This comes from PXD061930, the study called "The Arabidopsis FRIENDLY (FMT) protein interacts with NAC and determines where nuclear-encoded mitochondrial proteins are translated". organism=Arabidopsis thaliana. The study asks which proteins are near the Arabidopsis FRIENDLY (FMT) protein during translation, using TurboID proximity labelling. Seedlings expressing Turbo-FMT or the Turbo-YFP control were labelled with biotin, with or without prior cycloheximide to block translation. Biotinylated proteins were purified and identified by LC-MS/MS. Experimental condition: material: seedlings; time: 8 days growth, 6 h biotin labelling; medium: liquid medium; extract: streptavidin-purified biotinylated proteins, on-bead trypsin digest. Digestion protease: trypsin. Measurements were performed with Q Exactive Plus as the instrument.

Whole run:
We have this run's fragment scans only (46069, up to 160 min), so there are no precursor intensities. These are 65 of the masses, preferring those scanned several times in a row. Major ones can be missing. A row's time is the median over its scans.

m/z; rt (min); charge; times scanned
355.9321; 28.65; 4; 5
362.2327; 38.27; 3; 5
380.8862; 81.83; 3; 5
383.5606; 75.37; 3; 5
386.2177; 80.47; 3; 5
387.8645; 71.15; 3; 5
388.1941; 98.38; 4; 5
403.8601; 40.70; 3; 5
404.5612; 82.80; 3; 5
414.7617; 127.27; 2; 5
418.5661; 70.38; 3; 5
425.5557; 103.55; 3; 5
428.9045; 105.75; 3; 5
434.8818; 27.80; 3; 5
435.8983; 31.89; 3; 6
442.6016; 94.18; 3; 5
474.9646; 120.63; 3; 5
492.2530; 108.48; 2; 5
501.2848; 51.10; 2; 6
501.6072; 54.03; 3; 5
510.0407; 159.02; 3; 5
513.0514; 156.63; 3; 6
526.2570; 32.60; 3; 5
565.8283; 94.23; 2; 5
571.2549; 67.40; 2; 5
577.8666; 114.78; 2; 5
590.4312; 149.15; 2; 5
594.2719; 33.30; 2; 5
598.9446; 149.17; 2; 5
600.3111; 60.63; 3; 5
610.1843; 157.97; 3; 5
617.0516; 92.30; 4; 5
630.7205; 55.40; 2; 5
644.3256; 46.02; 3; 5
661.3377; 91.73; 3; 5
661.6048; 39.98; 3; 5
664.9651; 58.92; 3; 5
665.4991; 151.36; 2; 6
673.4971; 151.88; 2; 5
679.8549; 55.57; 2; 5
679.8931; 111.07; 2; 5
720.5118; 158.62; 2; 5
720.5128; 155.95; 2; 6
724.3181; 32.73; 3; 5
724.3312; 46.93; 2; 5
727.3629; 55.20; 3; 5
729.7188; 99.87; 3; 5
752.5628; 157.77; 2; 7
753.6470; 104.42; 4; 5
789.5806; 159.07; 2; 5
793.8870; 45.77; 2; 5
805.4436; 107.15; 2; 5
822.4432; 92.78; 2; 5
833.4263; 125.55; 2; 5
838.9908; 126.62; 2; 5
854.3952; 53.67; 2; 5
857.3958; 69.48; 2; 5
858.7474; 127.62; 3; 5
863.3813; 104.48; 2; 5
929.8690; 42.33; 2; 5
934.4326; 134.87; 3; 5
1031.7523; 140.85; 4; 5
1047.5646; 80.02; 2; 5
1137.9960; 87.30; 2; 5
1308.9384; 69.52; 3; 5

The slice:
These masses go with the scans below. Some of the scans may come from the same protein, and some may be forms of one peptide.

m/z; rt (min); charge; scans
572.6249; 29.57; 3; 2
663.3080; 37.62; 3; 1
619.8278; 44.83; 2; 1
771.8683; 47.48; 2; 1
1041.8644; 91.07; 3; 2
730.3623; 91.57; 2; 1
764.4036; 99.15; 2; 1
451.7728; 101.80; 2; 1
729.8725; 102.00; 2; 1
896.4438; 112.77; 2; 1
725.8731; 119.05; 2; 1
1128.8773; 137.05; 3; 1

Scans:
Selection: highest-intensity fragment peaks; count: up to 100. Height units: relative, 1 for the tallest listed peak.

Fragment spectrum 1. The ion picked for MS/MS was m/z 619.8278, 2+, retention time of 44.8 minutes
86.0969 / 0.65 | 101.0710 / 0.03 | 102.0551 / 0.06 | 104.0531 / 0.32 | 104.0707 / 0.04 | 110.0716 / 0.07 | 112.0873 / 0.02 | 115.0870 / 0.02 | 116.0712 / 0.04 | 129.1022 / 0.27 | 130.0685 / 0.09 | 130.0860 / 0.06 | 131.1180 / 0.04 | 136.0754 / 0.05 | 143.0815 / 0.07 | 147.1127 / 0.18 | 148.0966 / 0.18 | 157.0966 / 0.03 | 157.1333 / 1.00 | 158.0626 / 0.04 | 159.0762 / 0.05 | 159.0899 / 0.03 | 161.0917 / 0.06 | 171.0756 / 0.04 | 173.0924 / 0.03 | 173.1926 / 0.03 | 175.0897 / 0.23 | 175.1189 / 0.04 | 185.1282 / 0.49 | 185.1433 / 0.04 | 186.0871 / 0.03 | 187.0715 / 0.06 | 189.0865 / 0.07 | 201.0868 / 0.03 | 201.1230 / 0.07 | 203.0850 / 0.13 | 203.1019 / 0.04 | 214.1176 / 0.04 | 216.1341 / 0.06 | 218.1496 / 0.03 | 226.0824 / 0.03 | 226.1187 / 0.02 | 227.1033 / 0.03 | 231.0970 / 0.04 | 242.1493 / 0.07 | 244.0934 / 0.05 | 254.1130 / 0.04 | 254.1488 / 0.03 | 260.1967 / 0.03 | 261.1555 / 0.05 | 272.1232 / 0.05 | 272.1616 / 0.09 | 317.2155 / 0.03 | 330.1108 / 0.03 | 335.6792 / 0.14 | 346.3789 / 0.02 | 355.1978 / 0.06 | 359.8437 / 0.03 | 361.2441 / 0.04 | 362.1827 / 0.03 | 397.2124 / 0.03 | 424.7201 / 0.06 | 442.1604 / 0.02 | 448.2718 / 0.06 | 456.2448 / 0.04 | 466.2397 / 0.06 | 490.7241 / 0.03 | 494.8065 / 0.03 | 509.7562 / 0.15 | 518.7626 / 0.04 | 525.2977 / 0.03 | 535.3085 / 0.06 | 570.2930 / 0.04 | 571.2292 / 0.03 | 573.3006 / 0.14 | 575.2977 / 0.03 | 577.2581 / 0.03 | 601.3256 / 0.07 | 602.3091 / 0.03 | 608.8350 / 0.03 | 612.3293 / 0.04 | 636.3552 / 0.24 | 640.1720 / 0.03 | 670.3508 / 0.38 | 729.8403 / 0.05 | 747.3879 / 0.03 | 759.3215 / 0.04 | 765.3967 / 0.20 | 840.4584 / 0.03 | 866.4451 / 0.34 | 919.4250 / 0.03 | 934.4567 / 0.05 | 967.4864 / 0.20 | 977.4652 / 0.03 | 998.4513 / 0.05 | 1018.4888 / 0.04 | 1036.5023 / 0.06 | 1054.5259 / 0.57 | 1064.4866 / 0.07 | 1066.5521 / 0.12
Marked peaks: 86.0969 L/I immonium, 102.0551 E immonium, 129.1022 y1-H2O, 130.0860 y1-NH3, 147.1127 y1, 157.1333 a2, 161.0917 int. ST-CO, 171.0756 int. ST-H2O, 185.1282 b2, 189.0865 int. ST, 201.1230 int. LS, 203.1019 int. TT, 231.0970 int. TE, 254.1488 b3-H2O, 260.1967 y2, 272.1616 b3, 355.1978 b4-H2O, 361.2441 y3, 424.7201 y8-H2O²⁺, 448.2718 y4, 456.2448 b5-H2O, 518.7626 y10-H2O²⁺, 535.3085 y5, 575.2977 y11-H2O²⁺, 636.3552 y6, 747.3879 y7-H2O, 765.3967 y7, 866.4451 y8, 967.4864 y9, 1054.5259 y10
Best match: ALSTTETSSTIK
Estimated confidence: confident
Next best: none
Source protein: Filament-like plant protein 7 (C24_LOCUS13187, A0A5S9XF75)

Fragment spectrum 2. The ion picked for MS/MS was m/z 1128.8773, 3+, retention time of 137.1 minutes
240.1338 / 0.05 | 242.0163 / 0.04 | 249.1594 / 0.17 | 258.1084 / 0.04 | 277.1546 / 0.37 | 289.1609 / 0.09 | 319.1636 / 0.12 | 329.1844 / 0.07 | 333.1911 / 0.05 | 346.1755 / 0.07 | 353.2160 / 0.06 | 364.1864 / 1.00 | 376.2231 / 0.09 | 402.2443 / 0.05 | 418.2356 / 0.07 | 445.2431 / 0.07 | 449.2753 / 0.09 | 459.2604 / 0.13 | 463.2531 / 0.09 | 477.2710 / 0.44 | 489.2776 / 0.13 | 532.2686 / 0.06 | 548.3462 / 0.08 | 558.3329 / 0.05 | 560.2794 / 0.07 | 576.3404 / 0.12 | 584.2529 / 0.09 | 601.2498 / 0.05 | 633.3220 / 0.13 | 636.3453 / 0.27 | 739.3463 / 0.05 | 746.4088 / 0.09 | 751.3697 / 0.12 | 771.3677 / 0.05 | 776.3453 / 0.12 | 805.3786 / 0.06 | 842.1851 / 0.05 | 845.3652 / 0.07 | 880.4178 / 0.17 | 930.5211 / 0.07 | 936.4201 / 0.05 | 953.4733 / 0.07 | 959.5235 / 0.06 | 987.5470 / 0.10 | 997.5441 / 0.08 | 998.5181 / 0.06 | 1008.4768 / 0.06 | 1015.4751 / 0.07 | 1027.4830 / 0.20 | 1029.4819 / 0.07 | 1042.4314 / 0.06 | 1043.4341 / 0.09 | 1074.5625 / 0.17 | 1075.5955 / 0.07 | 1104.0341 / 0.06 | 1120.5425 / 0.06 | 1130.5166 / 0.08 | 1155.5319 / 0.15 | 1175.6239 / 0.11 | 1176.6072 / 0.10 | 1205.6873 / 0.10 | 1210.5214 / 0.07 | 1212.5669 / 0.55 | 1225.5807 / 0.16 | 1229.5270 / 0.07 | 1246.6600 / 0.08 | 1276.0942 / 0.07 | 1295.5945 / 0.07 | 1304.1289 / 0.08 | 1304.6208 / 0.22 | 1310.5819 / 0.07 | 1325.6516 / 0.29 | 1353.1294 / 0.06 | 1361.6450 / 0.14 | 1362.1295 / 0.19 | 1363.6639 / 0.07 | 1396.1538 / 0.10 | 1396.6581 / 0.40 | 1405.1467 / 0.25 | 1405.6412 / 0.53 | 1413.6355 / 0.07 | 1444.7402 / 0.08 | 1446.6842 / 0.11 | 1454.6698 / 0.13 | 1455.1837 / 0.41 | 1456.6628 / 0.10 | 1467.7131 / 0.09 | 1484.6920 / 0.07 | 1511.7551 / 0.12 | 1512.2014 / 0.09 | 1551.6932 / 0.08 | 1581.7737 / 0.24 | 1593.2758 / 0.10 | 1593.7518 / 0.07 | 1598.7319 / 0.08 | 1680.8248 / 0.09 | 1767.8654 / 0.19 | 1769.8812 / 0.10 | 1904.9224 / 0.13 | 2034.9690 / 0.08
Marked peaks: 249.1594 int. IY-CO, 277.1546 int. IY, 289.1609 y2, 346.1755 b3-H2O, 364.1864 b3, 376.2231 int. YLV, 402.2443 y3, 449.2753 a4, 459.2604 b4-H2O, 463.2531 int. YLVS, 477.2710 b4, 489.2776 y4, 548.3462 a5, 558.3329 b5-H2O, 576.3404 b5, 636.3453 y5, 751.3697 y6, 880.4178 y7, 1008.4768 y18-H2O²⁺, 1027.4830 y8, 1155.5319 y9, 1212.5669 y10, 1295.5945 y24-NH3²⁺, 1304.1289 y24²⁺, 1304.6208 y24²⁺ iso1, 1325.6516 y11, 1353.1294 y25-NH3²⁺, 1361.6450 y25²⁺, 1396.1538 y26-H2O²⁺, 1405.1467 y26²⁺, 1405.6412 y26²⁺ iso1, 1454.6698 y27²⁺, 1455.1837 y27²⁺ iso1, 1467.7131 y13, 1581.7737 y14, 1680.8248 y15, 1767.8654 y16, 1904.9224 y17
Best match: SIYLVSDGTGWTAEHSVNAALGQFEDFSLNR
Estimated confidence: confident
Next best: none
Source protein: Pyruvate, phosphate dikinase regulatory protein 2 (RP2, Q9MAC9)

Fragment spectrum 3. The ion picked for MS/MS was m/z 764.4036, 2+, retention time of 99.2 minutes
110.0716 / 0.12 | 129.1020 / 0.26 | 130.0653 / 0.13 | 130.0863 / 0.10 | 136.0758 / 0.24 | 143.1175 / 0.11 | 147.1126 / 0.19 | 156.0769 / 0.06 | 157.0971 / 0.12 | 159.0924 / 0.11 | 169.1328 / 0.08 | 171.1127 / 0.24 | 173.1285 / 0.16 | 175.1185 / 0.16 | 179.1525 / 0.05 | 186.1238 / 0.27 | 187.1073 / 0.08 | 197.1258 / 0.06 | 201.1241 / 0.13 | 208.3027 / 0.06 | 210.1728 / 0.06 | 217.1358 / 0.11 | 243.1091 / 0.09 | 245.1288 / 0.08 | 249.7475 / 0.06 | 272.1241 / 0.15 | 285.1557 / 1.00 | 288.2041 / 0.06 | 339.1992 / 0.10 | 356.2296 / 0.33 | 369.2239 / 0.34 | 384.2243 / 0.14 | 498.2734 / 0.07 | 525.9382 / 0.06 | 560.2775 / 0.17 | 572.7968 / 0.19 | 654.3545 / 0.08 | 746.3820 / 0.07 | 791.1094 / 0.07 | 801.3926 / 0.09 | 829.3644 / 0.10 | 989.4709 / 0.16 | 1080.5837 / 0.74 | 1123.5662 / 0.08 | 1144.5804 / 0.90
Marked peaks: 129.1020 int. GV-CO, 143.1175 a2, 157.0971 int. GV, 171.1127 b2, 175.1185 y1, 245.1288 int. PF, 285.1557 b3, 356.2296 a4, 369.2239 y3, 384.2243 b4, 572.7968 y10²⁺, 654.3545 y6, 801.3926 y7, 1080.5837 y10-CH4SO, 1144.5804 y10
Best match: VANVPFVM[Oxidation]GVEPPR
Estimated confidence: confident
Next best: none
Source protein: Pyruvate, phosphate dikinase regulatory protein 2 (RP2, Q9MAC9)

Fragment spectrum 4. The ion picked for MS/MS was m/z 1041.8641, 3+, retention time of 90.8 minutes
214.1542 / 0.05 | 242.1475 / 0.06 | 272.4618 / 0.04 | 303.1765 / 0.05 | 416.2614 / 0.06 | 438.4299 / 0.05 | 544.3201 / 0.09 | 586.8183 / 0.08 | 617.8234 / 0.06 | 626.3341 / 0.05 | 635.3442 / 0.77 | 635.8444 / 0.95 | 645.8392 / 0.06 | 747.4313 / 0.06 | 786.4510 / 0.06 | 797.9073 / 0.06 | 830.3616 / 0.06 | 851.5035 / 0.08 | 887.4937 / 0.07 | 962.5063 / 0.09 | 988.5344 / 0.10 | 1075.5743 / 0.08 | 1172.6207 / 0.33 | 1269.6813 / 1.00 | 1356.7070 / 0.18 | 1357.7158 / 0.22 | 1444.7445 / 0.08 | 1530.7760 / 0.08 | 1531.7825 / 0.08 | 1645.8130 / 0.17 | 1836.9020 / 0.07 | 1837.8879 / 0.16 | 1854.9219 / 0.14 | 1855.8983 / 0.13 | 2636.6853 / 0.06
Marked peaks: 214.1542 a2, 242.1475 b2, 303.1765 y2, 416.2614 y3, 544.3201 y4, 586.8183 y10²⁺, 626.3341 y11-H2O²⁺, 635.3442 y11²⁺, 635.8444 y11²⁺ iso1, 645.8392 b13-H2O²⁺, 747.4313 b7-NH3, 786.4510 y6, 851.5035 b8, 887.4937 y7, 988.5344 y8, 1075.5743 y9, 1172.6207 y10, 1269.6813 y11, 1356.7070 y12, 1357.7158 y12 iso1, 1530.7760 y14, 1531.7825 y14 iso1, 1645.8130 y15, 1836.9020 b19-H2O, 1837.8879 b19-NH3, 1854.9219 b19
Best match: QLKPTPVSPDGSTAVDSSSPPSTTELQIQR
Estimated confidence: probable
Next best: none
Source protein: AT3g61870/F21F14_40 (F21F14.40, Q9M277)

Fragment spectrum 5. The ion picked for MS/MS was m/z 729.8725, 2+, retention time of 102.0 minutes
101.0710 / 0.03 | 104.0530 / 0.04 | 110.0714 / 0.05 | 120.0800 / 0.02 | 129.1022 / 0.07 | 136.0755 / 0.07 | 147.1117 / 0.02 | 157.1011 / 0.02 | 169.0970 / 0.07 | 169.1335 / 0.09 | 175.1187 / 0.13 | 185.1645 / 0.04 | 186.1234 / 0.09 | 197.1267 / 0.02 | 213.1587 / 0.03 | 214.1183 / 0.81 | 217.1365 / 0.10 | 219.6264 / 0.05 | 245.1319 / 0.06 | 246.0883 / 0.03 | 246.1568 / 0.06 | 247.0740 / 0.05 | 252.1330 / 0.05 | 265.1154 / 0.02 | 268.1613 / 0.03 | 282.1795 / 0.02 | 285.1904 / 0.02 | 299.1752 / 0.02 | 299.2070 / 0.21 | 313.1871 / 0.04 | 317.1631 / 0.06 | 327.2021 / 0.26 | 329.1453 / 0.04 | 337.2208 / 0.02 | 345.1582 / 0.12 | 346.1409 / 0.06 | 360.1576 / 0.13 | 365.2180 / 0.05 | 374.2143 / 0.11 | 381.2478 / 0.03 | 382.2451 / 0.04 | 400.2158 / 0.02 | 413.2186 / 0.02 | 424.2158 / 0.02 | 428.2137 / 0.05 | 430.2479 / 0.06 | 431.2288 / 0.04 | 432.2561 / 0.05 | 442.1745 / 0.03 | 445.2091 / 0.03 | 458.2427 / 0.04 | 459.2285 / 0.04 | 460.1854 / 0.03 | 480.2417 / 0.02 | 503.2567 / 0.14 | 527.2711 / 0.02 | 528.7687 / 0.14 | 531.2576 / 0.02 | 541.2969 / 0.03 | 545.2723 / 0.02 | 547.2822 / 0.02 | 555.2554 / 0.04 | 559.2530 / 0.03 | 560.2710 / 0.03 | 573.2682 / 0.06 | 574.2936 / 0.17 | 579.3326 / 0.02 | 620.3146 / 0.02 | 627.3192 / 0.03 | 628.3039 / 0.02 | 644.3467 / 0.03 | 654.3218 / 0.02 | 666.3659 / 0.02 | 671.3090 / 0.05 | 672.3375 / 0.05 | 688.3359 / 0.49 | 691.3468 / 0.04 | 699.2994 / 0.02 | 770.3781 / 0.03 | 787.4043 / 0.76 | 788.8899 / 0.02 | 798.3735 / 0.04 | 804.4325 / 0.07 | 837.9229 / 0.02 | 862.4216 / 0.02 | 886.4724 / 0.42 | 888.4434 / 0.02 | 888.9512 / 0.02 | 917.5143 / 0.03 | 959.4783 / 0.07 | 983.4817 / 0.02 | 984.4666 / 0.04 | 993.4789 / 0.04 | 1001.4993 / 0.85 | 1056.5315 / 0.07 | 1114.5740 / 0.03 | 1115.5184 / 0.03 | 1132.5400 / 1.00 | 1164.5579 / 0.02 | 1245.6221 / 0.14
Marked peaks: 101.0710 Q immonium, 104.0530 M immonium, 175.1187 y1, 185.1645 int. VI-CO, 186.1234 a3, 213.1587 int. VI, 214.1183 b3, 217.1365 int. IM-CO, 245.1319 int. IM, 246.1568 y2, 247.0740 int. MD, 299.2070 a4, 313.1871 int. VVN, 327.2021 b4, 329.1453 int. AEQ, 346.1409 int. MDV, 360.1576 int. IMD, 374.2143 y3, 428.2137 int. DVVN, 430.2479 a5, 445.2091 int. MDVV, 458.2427 b5, 459.2285 int. VIMD, 503.2567 y4, 545.2723 a6, 555.2554 b6-H2O, 573.2682 b6, 574.2936 y5, 644.3467 a7, 654.3218 b7-H2O, 671.3090 y6-NH3, 672.3375 b7, 688.3359 y6, 770.3781 y7-NH3, 787.4043 y7, 886.4724 y8, 983.4817 y9-H2O, 984.4666 y9-NH3, 1001.4993 y9, 1115.5184 y10-NH3, 1132.5400 y10, 1245.6221 y11
Best match: GGVIMDVVNAEQAR
Estimated confidence: confident
Next best: none
Source protein: Pyridoxal 5'-phosphate synthase subunit PDX1.3 (PDX13, Q8L940) (or a close relative)

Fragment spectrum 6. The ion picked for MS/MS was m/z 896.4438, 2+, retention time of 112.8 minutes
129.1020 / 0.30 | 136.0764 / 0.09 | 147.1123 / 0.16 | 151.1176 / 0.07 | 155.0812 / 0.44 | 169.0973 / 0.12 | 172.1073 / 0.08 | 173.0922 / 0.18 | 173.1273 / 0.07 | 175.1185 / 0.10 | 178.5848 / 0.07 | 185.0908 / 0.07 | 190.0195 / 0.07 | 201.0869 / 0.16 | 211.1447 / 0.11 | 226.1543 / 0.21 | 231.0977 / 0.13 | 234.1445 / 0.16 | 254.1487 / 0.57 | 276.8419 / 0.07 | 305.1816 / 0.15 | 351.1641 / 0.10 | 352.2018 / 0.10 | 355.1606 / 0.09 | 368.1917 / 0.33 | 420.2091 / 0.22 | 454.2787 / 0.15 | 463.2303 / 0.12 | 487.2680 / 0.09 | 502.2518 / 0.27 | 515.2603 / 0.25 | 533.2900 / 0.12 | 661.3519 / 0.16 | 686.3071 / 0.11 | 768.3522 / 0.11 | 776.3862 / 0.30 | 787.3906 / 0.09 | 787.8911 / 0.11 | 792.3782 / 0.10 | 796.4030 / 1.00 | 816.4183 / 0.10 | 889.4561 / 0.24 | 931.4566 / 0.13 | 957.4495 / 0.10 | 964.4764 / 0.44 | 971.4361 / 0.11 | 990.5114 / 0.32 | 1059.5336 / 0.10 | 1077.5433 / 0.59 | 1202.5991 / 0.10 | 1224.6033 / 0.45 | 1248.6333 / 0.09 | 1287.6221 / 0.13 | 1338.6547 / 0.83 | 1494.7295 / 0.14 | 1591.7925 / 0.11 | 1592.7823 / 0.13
Marked peaks: 129.1020 y1-H2O, 147.1123 y1, 155.0812 int. PG, 173.0922 a2, 201.0869 b2, 234.1445 y2, 254.1487 int. PGV, 305.1816 y3, 355.1606 b4, 368.1917 int. PGVN, 420.2091 y4, 515.2603 int. PGVNF, 533.2900 y5, 661.3519 y6, 776.3862 y7, 787.3906 y15-H2O²⁺, 787.8911 y15-NH3²⁺, 796.4030 y15²⁺, 889.4561 y8, 990.5114 y9, 1059.5336 y10-H2O, 1077.5433 y10, 1224.6033 y11, 1338.6547 y12, 1494.7295 y14, 1591.7925 y15, 1592.7823 y15 iso1
Best match: AEPGVNFSTLDQLDASK
Estimated confidence: confident
Next best: none
Source protein: COP9 signalosome complex subunit 3 (CSN3, Q8W575)

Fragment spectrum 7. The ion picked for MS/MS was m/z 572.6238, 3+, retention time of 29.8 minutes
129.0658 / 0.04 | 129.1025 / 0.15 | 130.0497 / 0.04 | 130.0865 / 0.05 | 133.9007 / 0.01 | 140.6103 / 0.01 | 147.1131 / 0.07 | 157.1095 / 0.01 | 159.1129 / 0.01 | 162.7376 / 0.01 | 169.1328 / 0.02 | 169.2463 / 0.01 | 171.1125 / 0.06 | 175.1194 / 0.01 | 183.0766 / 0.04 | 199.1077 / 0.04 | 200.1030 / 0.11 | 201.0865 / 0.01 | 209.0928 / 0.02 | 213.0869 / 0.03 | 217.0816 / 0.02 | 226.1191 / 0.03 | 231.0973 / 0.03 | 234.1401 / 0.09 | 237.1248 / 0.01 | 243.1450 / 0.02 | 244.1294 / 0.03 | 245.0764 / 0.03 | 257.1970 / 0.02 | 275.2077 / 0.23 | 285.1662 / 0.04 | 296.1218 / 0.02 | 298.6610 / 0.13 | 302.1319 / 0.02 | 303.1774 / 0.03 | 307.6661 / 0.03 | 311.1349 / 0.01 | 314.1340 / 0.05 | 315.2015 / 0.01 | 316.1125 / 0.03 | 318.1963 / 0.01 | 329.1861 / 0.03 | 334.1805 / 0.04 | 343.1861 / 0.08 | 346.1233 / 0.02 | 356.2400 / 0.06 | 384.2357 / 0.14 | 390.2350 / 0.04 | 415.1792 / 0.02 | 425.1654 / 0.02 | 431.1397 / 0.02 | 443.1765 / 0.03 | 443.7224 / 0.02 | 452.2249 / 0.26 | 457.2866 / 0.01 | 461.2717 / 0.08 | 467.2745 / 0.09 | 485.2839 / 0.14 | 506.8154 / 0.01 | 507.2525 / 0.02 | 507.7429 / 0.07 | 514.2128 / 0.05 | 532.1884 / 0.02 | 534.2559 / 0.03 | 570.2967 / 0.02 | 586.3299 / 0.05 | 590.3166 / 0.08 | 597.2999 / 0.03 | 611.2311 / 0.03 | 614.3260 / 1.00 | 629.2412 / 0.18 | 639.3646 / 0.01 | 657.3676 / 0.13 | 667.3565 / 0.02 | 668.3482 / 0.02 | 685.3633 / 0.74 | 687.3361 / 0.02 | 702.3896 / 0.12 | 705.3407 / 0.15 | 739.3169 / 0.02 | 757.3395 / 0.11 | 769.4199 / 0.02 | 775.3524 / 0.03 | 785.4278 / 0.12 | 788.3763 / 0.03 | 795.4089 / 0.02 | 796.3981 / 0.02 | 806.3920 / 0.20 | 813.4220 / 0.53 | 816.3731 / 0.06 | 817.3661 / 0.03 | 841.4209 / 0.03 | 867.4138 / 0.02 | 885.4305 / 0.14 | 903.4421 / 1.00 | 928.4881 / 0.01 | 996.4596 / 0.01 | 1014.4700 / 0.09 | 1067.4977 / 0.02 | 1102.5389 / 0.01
Marked peaks: 129.1025 y1-H2O, 130.0865 y1-NH3, 147.1131 y1, 171.1125 int. PT-CO, 183.0766 int. EA-H2O, 199.1077 int. PT, 200.1030 int. AQ, 201.0865 int. EA, 213.0869 int. TE-H2O, 217.0816 int. TD, 226.1191 int. QP, 231.0973 int. TE, 234.1401 b4-H2O²⁺, 243.1450 b4²⁺, 244.1294 int. DK, 245.0764 int. DE, 257.1970 y2-H2O, 275.2077 y2, 285.1662 b2, 296.1218 int. PTD-H2O, 298.6610 b5-H2O²⁺, 307.6661 b5²⁺, 314.1340 int. PTD, 316.1125 int. DEA, 334.1805 b6-H2O²⁺, 343.1861 b6²⁺, 346.1233 int. TDE, 356.2400 a3, 384.2357 b3, 390.2350 y3, 431.1397 int. DEAD, 443.1765 int. PTDE, 452.2249 y8²⁺, 457.2866 a4, 461.2717 y4, 467.2745 b4-H2O, 485.2839 b4, 507.2525 y9-H2O²⁺, 507.7429 y9-NH3²⁺, 514.2128 int. PTDEA, 586.3299 a5, 590.3166 y5, 597.2999 b5-NH3, 614.3260 b5, 629.2412 int. PTDEAD, 657.3676 a6, 667.3565 b6-H2O, 685.3633 b6, 687.3361 y6-H2O, 705.3407 y6, 785.4278 a7, 788.3763 y7-H2O, 795.4089 b7-H2O, 796.3981 b7-NH3, 806.3920 y7, 813.4220 b7, 885.4305 y8-H2O, 903.4421 y8, 1014.4700 y9-NH3, 1102.5389 y10
Best match: RQVTEAQPTDEADKK
Estimated confidence: confident
Next best: none
Source protein: Pyruvate, phosphate dikinase regulatory protein 2 (RP2, Q9MAC9)

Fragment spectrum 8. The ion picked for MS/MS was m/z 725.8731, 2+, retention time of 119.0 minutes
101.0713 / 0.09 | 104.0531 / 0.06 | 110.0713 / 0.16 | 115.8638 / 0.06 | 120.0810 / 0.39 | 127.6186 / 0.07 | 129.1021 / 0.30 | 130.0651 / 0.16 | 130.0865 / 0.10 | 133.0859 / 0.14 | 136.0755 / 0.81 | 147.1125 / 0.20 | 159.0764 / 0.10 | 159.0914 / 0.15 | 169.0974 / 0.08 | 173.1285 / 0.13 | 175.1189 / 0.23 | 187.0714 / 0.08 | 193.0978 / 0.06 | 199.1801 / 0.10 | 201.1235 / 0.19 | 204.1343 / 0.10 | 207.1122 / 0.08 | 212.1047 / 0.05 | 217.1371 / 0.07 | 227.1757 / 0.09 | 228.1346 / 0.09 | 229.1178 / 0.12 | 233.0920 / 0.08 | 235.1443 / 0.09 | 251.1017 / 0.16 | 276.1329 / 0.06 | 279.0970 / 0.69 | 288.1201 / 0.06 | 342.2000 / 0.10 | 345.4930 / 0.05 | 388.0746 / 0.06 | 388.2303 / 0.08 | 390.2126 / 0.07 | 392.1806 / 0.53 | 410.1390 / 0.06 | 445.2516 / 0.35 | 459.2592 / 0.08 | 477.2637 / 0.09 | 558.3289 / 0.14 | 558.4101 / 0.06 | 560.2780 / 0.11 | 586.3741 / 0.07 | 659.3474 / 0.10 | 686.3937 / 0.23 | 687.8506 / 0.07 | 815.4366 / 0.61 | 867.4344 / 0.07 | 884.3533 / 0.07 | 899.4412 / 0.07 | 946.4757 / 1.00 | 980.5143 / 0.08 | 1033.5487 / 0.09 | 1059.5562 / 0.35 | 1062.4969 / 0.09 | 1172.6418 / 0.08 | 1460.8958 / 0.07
Marked peaks: 101.0713 Q immonium, 104.0531 M immonium, 136.0755 Y immonium, 175.1189 y1, 199.1801 int. LL-CO, 201.1235 int. DL-CO, 227.1757 int. LL, 229.1178 int. DL, 251.1017 a2, 279.0970 b2, 342.2000 int. DLL, 388.2303 y3, 392.1806 b3, 445.2516 y4, 558.3289 y5, 686.3937 y6, 815.4366 y7, 946.4757 y8, 1059.5562 y9, 1172.6418 y10
Best match: YDLLMEQIGNVR
Estimated confidence: confident
Next best: none
Source protein: Filament-like plant protein 7 (C24_LOCUS13187, A0A5S9XF75)

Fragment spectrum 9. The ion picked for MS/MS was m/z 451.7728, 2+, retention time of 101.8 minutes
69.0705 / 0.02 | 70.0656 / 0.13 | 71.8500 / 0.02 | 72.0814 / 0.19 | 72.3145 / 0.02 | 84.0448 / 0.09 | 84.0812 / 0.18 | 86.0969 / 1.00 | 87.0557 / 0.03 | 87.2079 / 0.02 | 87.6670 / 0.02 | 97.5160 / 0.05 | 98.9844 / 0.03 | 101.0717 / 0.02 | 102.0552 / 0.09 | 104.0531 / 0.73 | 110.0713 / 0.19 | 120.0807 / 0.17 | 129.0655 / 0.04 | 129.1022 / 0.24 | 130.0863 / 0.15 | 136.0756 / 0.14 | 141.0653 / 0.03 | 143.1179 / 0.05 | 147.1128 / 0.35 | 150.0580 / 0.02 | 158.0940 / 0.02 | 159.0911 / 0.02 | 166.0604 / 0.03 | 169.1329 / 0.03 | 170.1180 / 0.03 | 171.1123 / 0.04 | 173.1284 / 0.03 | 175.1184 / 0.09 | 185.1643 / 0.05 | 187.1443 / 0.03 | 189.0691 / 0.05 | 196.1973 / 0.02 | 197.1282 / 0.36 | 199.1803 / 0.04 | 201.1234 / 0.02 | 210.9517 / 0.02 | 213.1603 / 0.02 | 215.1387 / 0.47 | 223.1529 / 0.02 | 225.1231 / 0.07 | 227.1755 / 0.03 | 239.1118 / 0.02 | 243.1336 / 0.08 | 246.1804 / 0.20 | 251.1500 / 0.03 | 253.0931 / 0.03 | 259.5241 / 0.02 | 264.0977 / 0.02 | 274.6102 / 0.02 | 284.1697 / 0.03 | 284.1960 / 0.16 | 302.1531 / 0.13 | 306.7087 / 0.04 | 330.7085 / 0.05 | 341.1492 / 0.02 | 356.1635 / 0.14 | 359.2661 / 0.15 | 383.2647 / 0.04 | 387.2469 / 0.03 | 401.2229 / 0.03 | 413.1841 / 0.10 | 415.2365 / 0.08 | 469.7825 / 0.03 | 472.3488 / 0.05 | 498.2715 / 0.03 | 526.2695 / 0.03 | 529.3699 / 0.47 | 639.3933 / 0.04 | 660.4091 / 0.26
Marked peaks: 72.0814 V immonium, 84.0448 E-H2O immonium, 84.0812 K-NH3 immonium, 86.0969 L/I immonium, 102.0552 a1, 104.0531 M immonium, 129.1022 y1-H2O, 130.0863 y1-NH3, 143.1179 int. GL-CO, 147.1128 y1, 171.1123 int. GL, 185.1643 int. LV-CO, 189.0691 int. MG, 199.1803 int. LL-CO, 213.1603 int. LV, 215.1387 a2, 225.1231 b2-H2O, 227.1755 int. LL, 243.1336 b2, 246.1804 y2, 284.1960 int. GLL, 302.1531 int. LMG, 330.7085 y6²⁺, 356.1635 b3-H2O, 359.2661 y3, 383.2647 int. GLLV, 387.2469 y7²⁺, 413.1841 b4-H2O, 415.2365 int. LMGL, 472.3488 y4, 526.2695 b5-H2O, 529.3699 y5, 660.4091 y6
Best match: ELMGLLVK
Estimated confidence: confident
Next best: none
Source protein: Probable phosphoglucomutase, cytoplasmic 2 (At1g70730, Q9SGC1)

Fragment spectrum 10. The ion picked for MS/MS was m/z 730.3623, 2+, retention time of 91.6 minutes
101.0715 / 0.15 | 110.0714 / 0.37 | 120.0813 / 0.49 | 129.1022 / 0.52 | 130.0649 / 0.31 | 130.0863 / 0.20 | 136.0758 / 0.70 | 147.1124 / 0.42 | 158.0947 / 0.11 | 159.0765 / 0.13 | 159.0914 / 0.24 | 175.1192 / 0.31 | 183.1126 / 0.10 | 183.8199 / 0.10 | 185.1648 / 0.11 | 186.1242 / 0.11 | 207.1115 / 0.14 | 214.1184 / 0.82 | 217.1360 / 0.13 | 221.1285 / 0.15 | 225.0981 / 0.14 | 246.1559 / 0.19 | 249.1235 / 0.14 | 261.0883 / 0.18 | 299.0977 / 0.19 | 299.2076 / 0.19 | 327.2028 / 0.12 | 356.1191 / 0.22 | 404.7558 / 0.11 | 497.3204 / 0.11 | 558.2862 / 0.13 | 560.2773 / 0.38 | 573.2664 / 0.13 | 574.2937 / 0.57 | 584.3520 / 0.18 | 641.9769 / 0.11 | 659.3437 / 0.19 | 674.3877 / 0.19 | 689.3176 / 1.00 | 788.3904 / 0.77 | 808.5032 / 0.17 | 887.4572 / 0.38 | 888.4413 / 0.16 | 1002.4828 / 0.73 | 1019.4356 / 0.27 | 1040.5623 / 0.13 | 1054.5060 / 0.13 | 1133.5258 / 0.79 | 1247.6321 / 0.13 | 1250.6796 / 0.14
Compared with scan 5, this peptide measures about 0.98 Da heavier. The peaks in common include that scan's b3, b4, b6, y1, y2 and y5. Shifted by that mass: scan 5's y6 to 689.3176, y7 to 788.3904, y8 to 887.4572, y9 to 1002.4828, y10 to 1133.5258.
Marked peaks: 101.0715 Q immonium, 158.0947 y1-NH3, 175.1192 y1, 186.1242 a3, 214.1184 b3, 246.1559 y2, 299.2076 a4, 327.2028 b4, 573.2664 b6, 574.2937 y5, 689.3176 y6, 788.3904 y7, 887.4572 y8, 1002.4828 y9, 1133.5258 y10
Best match: GGVIMDVVN[Deamidated]AEQAR
Estimated confidence: confident
Next best: none
Source protein: Pyridoxal 5'-phosphate synthase subunit PDX1.3 (PDX13, Q8L940) (or a close relative)

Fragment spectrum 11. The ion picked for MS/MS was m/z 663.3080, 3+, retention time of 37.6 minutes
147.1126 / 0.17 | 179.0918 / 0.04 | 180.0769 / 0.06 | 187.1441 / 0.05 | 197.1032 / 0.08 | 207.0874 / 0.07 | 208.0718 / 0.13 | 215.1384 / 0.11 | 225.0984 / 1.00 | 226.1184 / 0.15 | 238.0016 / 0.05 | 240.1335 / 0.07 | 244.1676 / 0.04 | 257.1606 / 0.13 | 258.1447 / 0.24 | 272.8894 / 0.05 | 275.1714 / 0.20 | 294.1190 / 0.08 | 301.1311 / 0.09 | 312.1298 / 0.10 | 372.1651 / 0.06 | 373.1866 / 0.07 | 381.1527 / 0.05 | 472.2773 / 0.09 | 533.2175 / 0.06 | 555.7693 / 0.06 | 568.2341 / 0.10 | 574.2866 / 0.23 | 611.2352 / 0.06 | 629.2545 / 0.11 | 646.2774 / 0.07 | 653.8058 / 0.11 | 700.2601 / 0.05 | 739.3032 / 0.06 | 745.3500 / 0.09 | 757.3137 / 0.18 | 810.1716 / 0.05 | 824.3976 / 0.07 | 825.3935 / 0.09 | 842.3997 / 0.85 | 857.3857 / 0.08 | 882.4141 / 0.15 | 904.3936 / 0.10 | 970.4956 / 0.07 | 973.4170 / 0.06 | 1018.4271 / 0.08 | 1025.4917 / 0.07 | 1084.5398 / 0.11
Marked peaks: 147.1126 y1, 197.1032 a2, 207.0874 b2-H2O, 225.0984 b2, 257.1606 y2-H2O, 258.1447 y2-NH3, 275.1714 y2, 294.1190 b3-H2O, 312.1298 b3, 381.1527 b4-H2O, 568.2341 int. PGNPSD, 574.2866 y5, 611.2352 b6-H2O, 629.2545 b6, 739.3032 b7-H2O, 745.3500 y7, 757.3137 b7, 824.3976 y8-H2O, 842.3997 y8, 857.3857 b16²⁺, 882.4141 y16²⁺, 970.4956 y9, 1018.4271 b9, 1084.5398 y10
Best match: SHSSTEQFNKPGNPSDQK
Estimated confidence: confident
Next best: none
Source protein: Protein ECERIFERUM 16 (CER16, F4K8S5)

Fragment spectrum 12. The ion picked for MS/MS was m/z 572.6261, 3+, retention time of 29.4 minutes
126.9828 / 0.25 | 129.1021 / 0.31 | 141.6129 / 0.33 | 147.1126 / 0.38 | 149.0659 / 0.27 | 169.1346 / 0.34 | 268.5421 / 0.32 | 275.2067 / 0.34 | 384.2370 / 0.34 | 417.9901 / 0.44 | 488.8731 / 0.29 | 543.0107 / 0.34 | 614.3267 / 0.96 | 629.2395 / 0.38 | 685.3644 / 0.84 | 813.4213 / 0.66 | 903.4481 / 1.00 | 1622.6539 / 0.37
The same precursor as scan 7 and at about the same time. The peaks in common include that scan's b3, b5, b6, b7, y1, y2 and y8.
Marked peaks: 129.1021 y1-H2O, 147.1126 y1, 275.2067 y2, 384.2370 b3, 614.3267 b5, 629.2395 int. PTDEAD, 685.3644 b6, 813.4213 b7, 903.4481 y8
Best match: RQVTEAQPTDEADKK
Estimated confidence: probable
Next best: none
Source protein: Pyruvate, phosphate dikinase regulatory protein 2 (RP2, Q9MAC9)

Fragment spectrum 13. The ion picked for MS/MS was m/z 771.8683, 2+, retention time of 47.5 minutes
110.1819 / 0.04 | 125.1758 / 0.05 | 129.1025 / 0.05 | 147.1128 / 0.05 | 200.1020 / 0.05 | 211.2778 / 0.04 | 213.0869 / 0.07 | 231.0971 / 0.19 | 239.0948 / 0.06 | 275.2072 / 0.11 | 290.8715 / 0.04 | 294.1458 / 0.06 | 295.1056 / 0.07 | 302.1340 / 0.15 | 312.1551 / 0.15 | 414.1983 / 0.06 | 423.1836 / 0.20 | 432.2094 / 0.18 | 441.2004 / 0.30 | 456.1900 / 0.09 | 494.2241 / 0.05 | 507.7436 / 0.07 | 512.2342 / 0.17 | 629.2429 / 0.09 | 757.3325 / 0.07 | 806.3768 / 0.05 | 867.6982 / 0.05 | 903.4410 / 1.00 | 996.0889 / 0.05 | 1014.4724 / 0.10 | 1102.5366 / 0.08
Relative to scan 7, the neutral mass is about 173.13 Da lighter. Recurring here: scan 7's y1, y2, y8 and y10. Moved by the same mass: that scan's b4 to 312.1551 (b3 here), b5 to 441.2004 (b4 here), b6 to 512.2342 (b5 here).
Marked peaks: 129.1025 y1-H2O, 147.1128 y1, 200.1020 int. AQ, 213.0869 int. TE-H2O, 231.0971 int. TE, 275.2072 y2, 294.1458 b3-H2O, 302.1340 int. TEA, 312.1551 b3, 423.1836 b4-H2O, 441.2004 b4, 494.2241 b5-H2O, 507.7436 y9-NH3²⁺, 512.2342 b5, 629.2429 int. PTDEAD, 903.4410 y8, 1014.4724 y9-NH3, 1102.5366 y10
Best match: [Gln->pyro-Glu]-QVTEAQPTDEADKK
Estimated confidence: confident
Next best: none
Source protein: Pyruvate, phosphate dikinase regulatory protein 2 (RP2, Q9MAC9)

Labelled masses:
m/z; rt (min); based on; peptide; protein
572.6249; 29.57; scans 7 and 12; RQVTEAQPTDEADKK; RP2
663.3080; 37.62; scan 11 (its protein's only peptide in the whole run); SHSSTEQFNKPGNPSDQK; CER16 (rests on one peptide)
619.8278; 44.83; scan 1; ALSTTETSSTIK; Filament-like plant protein 7 (A0A5S9XF75)
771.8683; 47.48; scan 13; [Gln->pyro-Glu]-QVTEAQPTDEADKK; RP2
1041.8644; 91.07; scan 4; QLKPTPVSPDGSTAVDSSSPPSTTELQIQR; F21F14.40
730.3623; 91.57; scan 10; GGVIMDVVN[Deamidated]AEQAR; PDX13 (or a close relative)
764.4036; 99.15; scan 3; VANVPFVM[Oxidation]GVEPPR; RP2
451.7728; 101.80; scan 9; ELMGLLVK; At1g70730
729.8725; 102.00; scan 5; GGVIMDVVNAEQAR; PDX13 (or a close relative)
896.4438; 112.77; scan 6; AEPGVNFSTLDQLDASK; CSN3
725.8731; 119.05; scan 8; YDLLMEQIGNVR; Filament-like plant protein 7 (A0A5S9XF75)
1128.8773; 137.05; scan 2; SIYLVSDGTGWTAEHSVNAALGQFEDFSLNR; RP2

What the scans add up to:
- Scans 1 and 8: 2 peptides of Filament-like plant protein 7 (C24_LOCUS13187, A0A5S9XF75). These scans cover residues 323-334 and 636-647 of its 725 residues.
- Scans 2, 3, 7, 12 and 13: 4 peptides of Pyruvate, phosphate dikinase regulatory protein 2 (RP2, Q9MAC9). These scans cover residues 61-75, 88-118 and 262-275 of its 377 residues.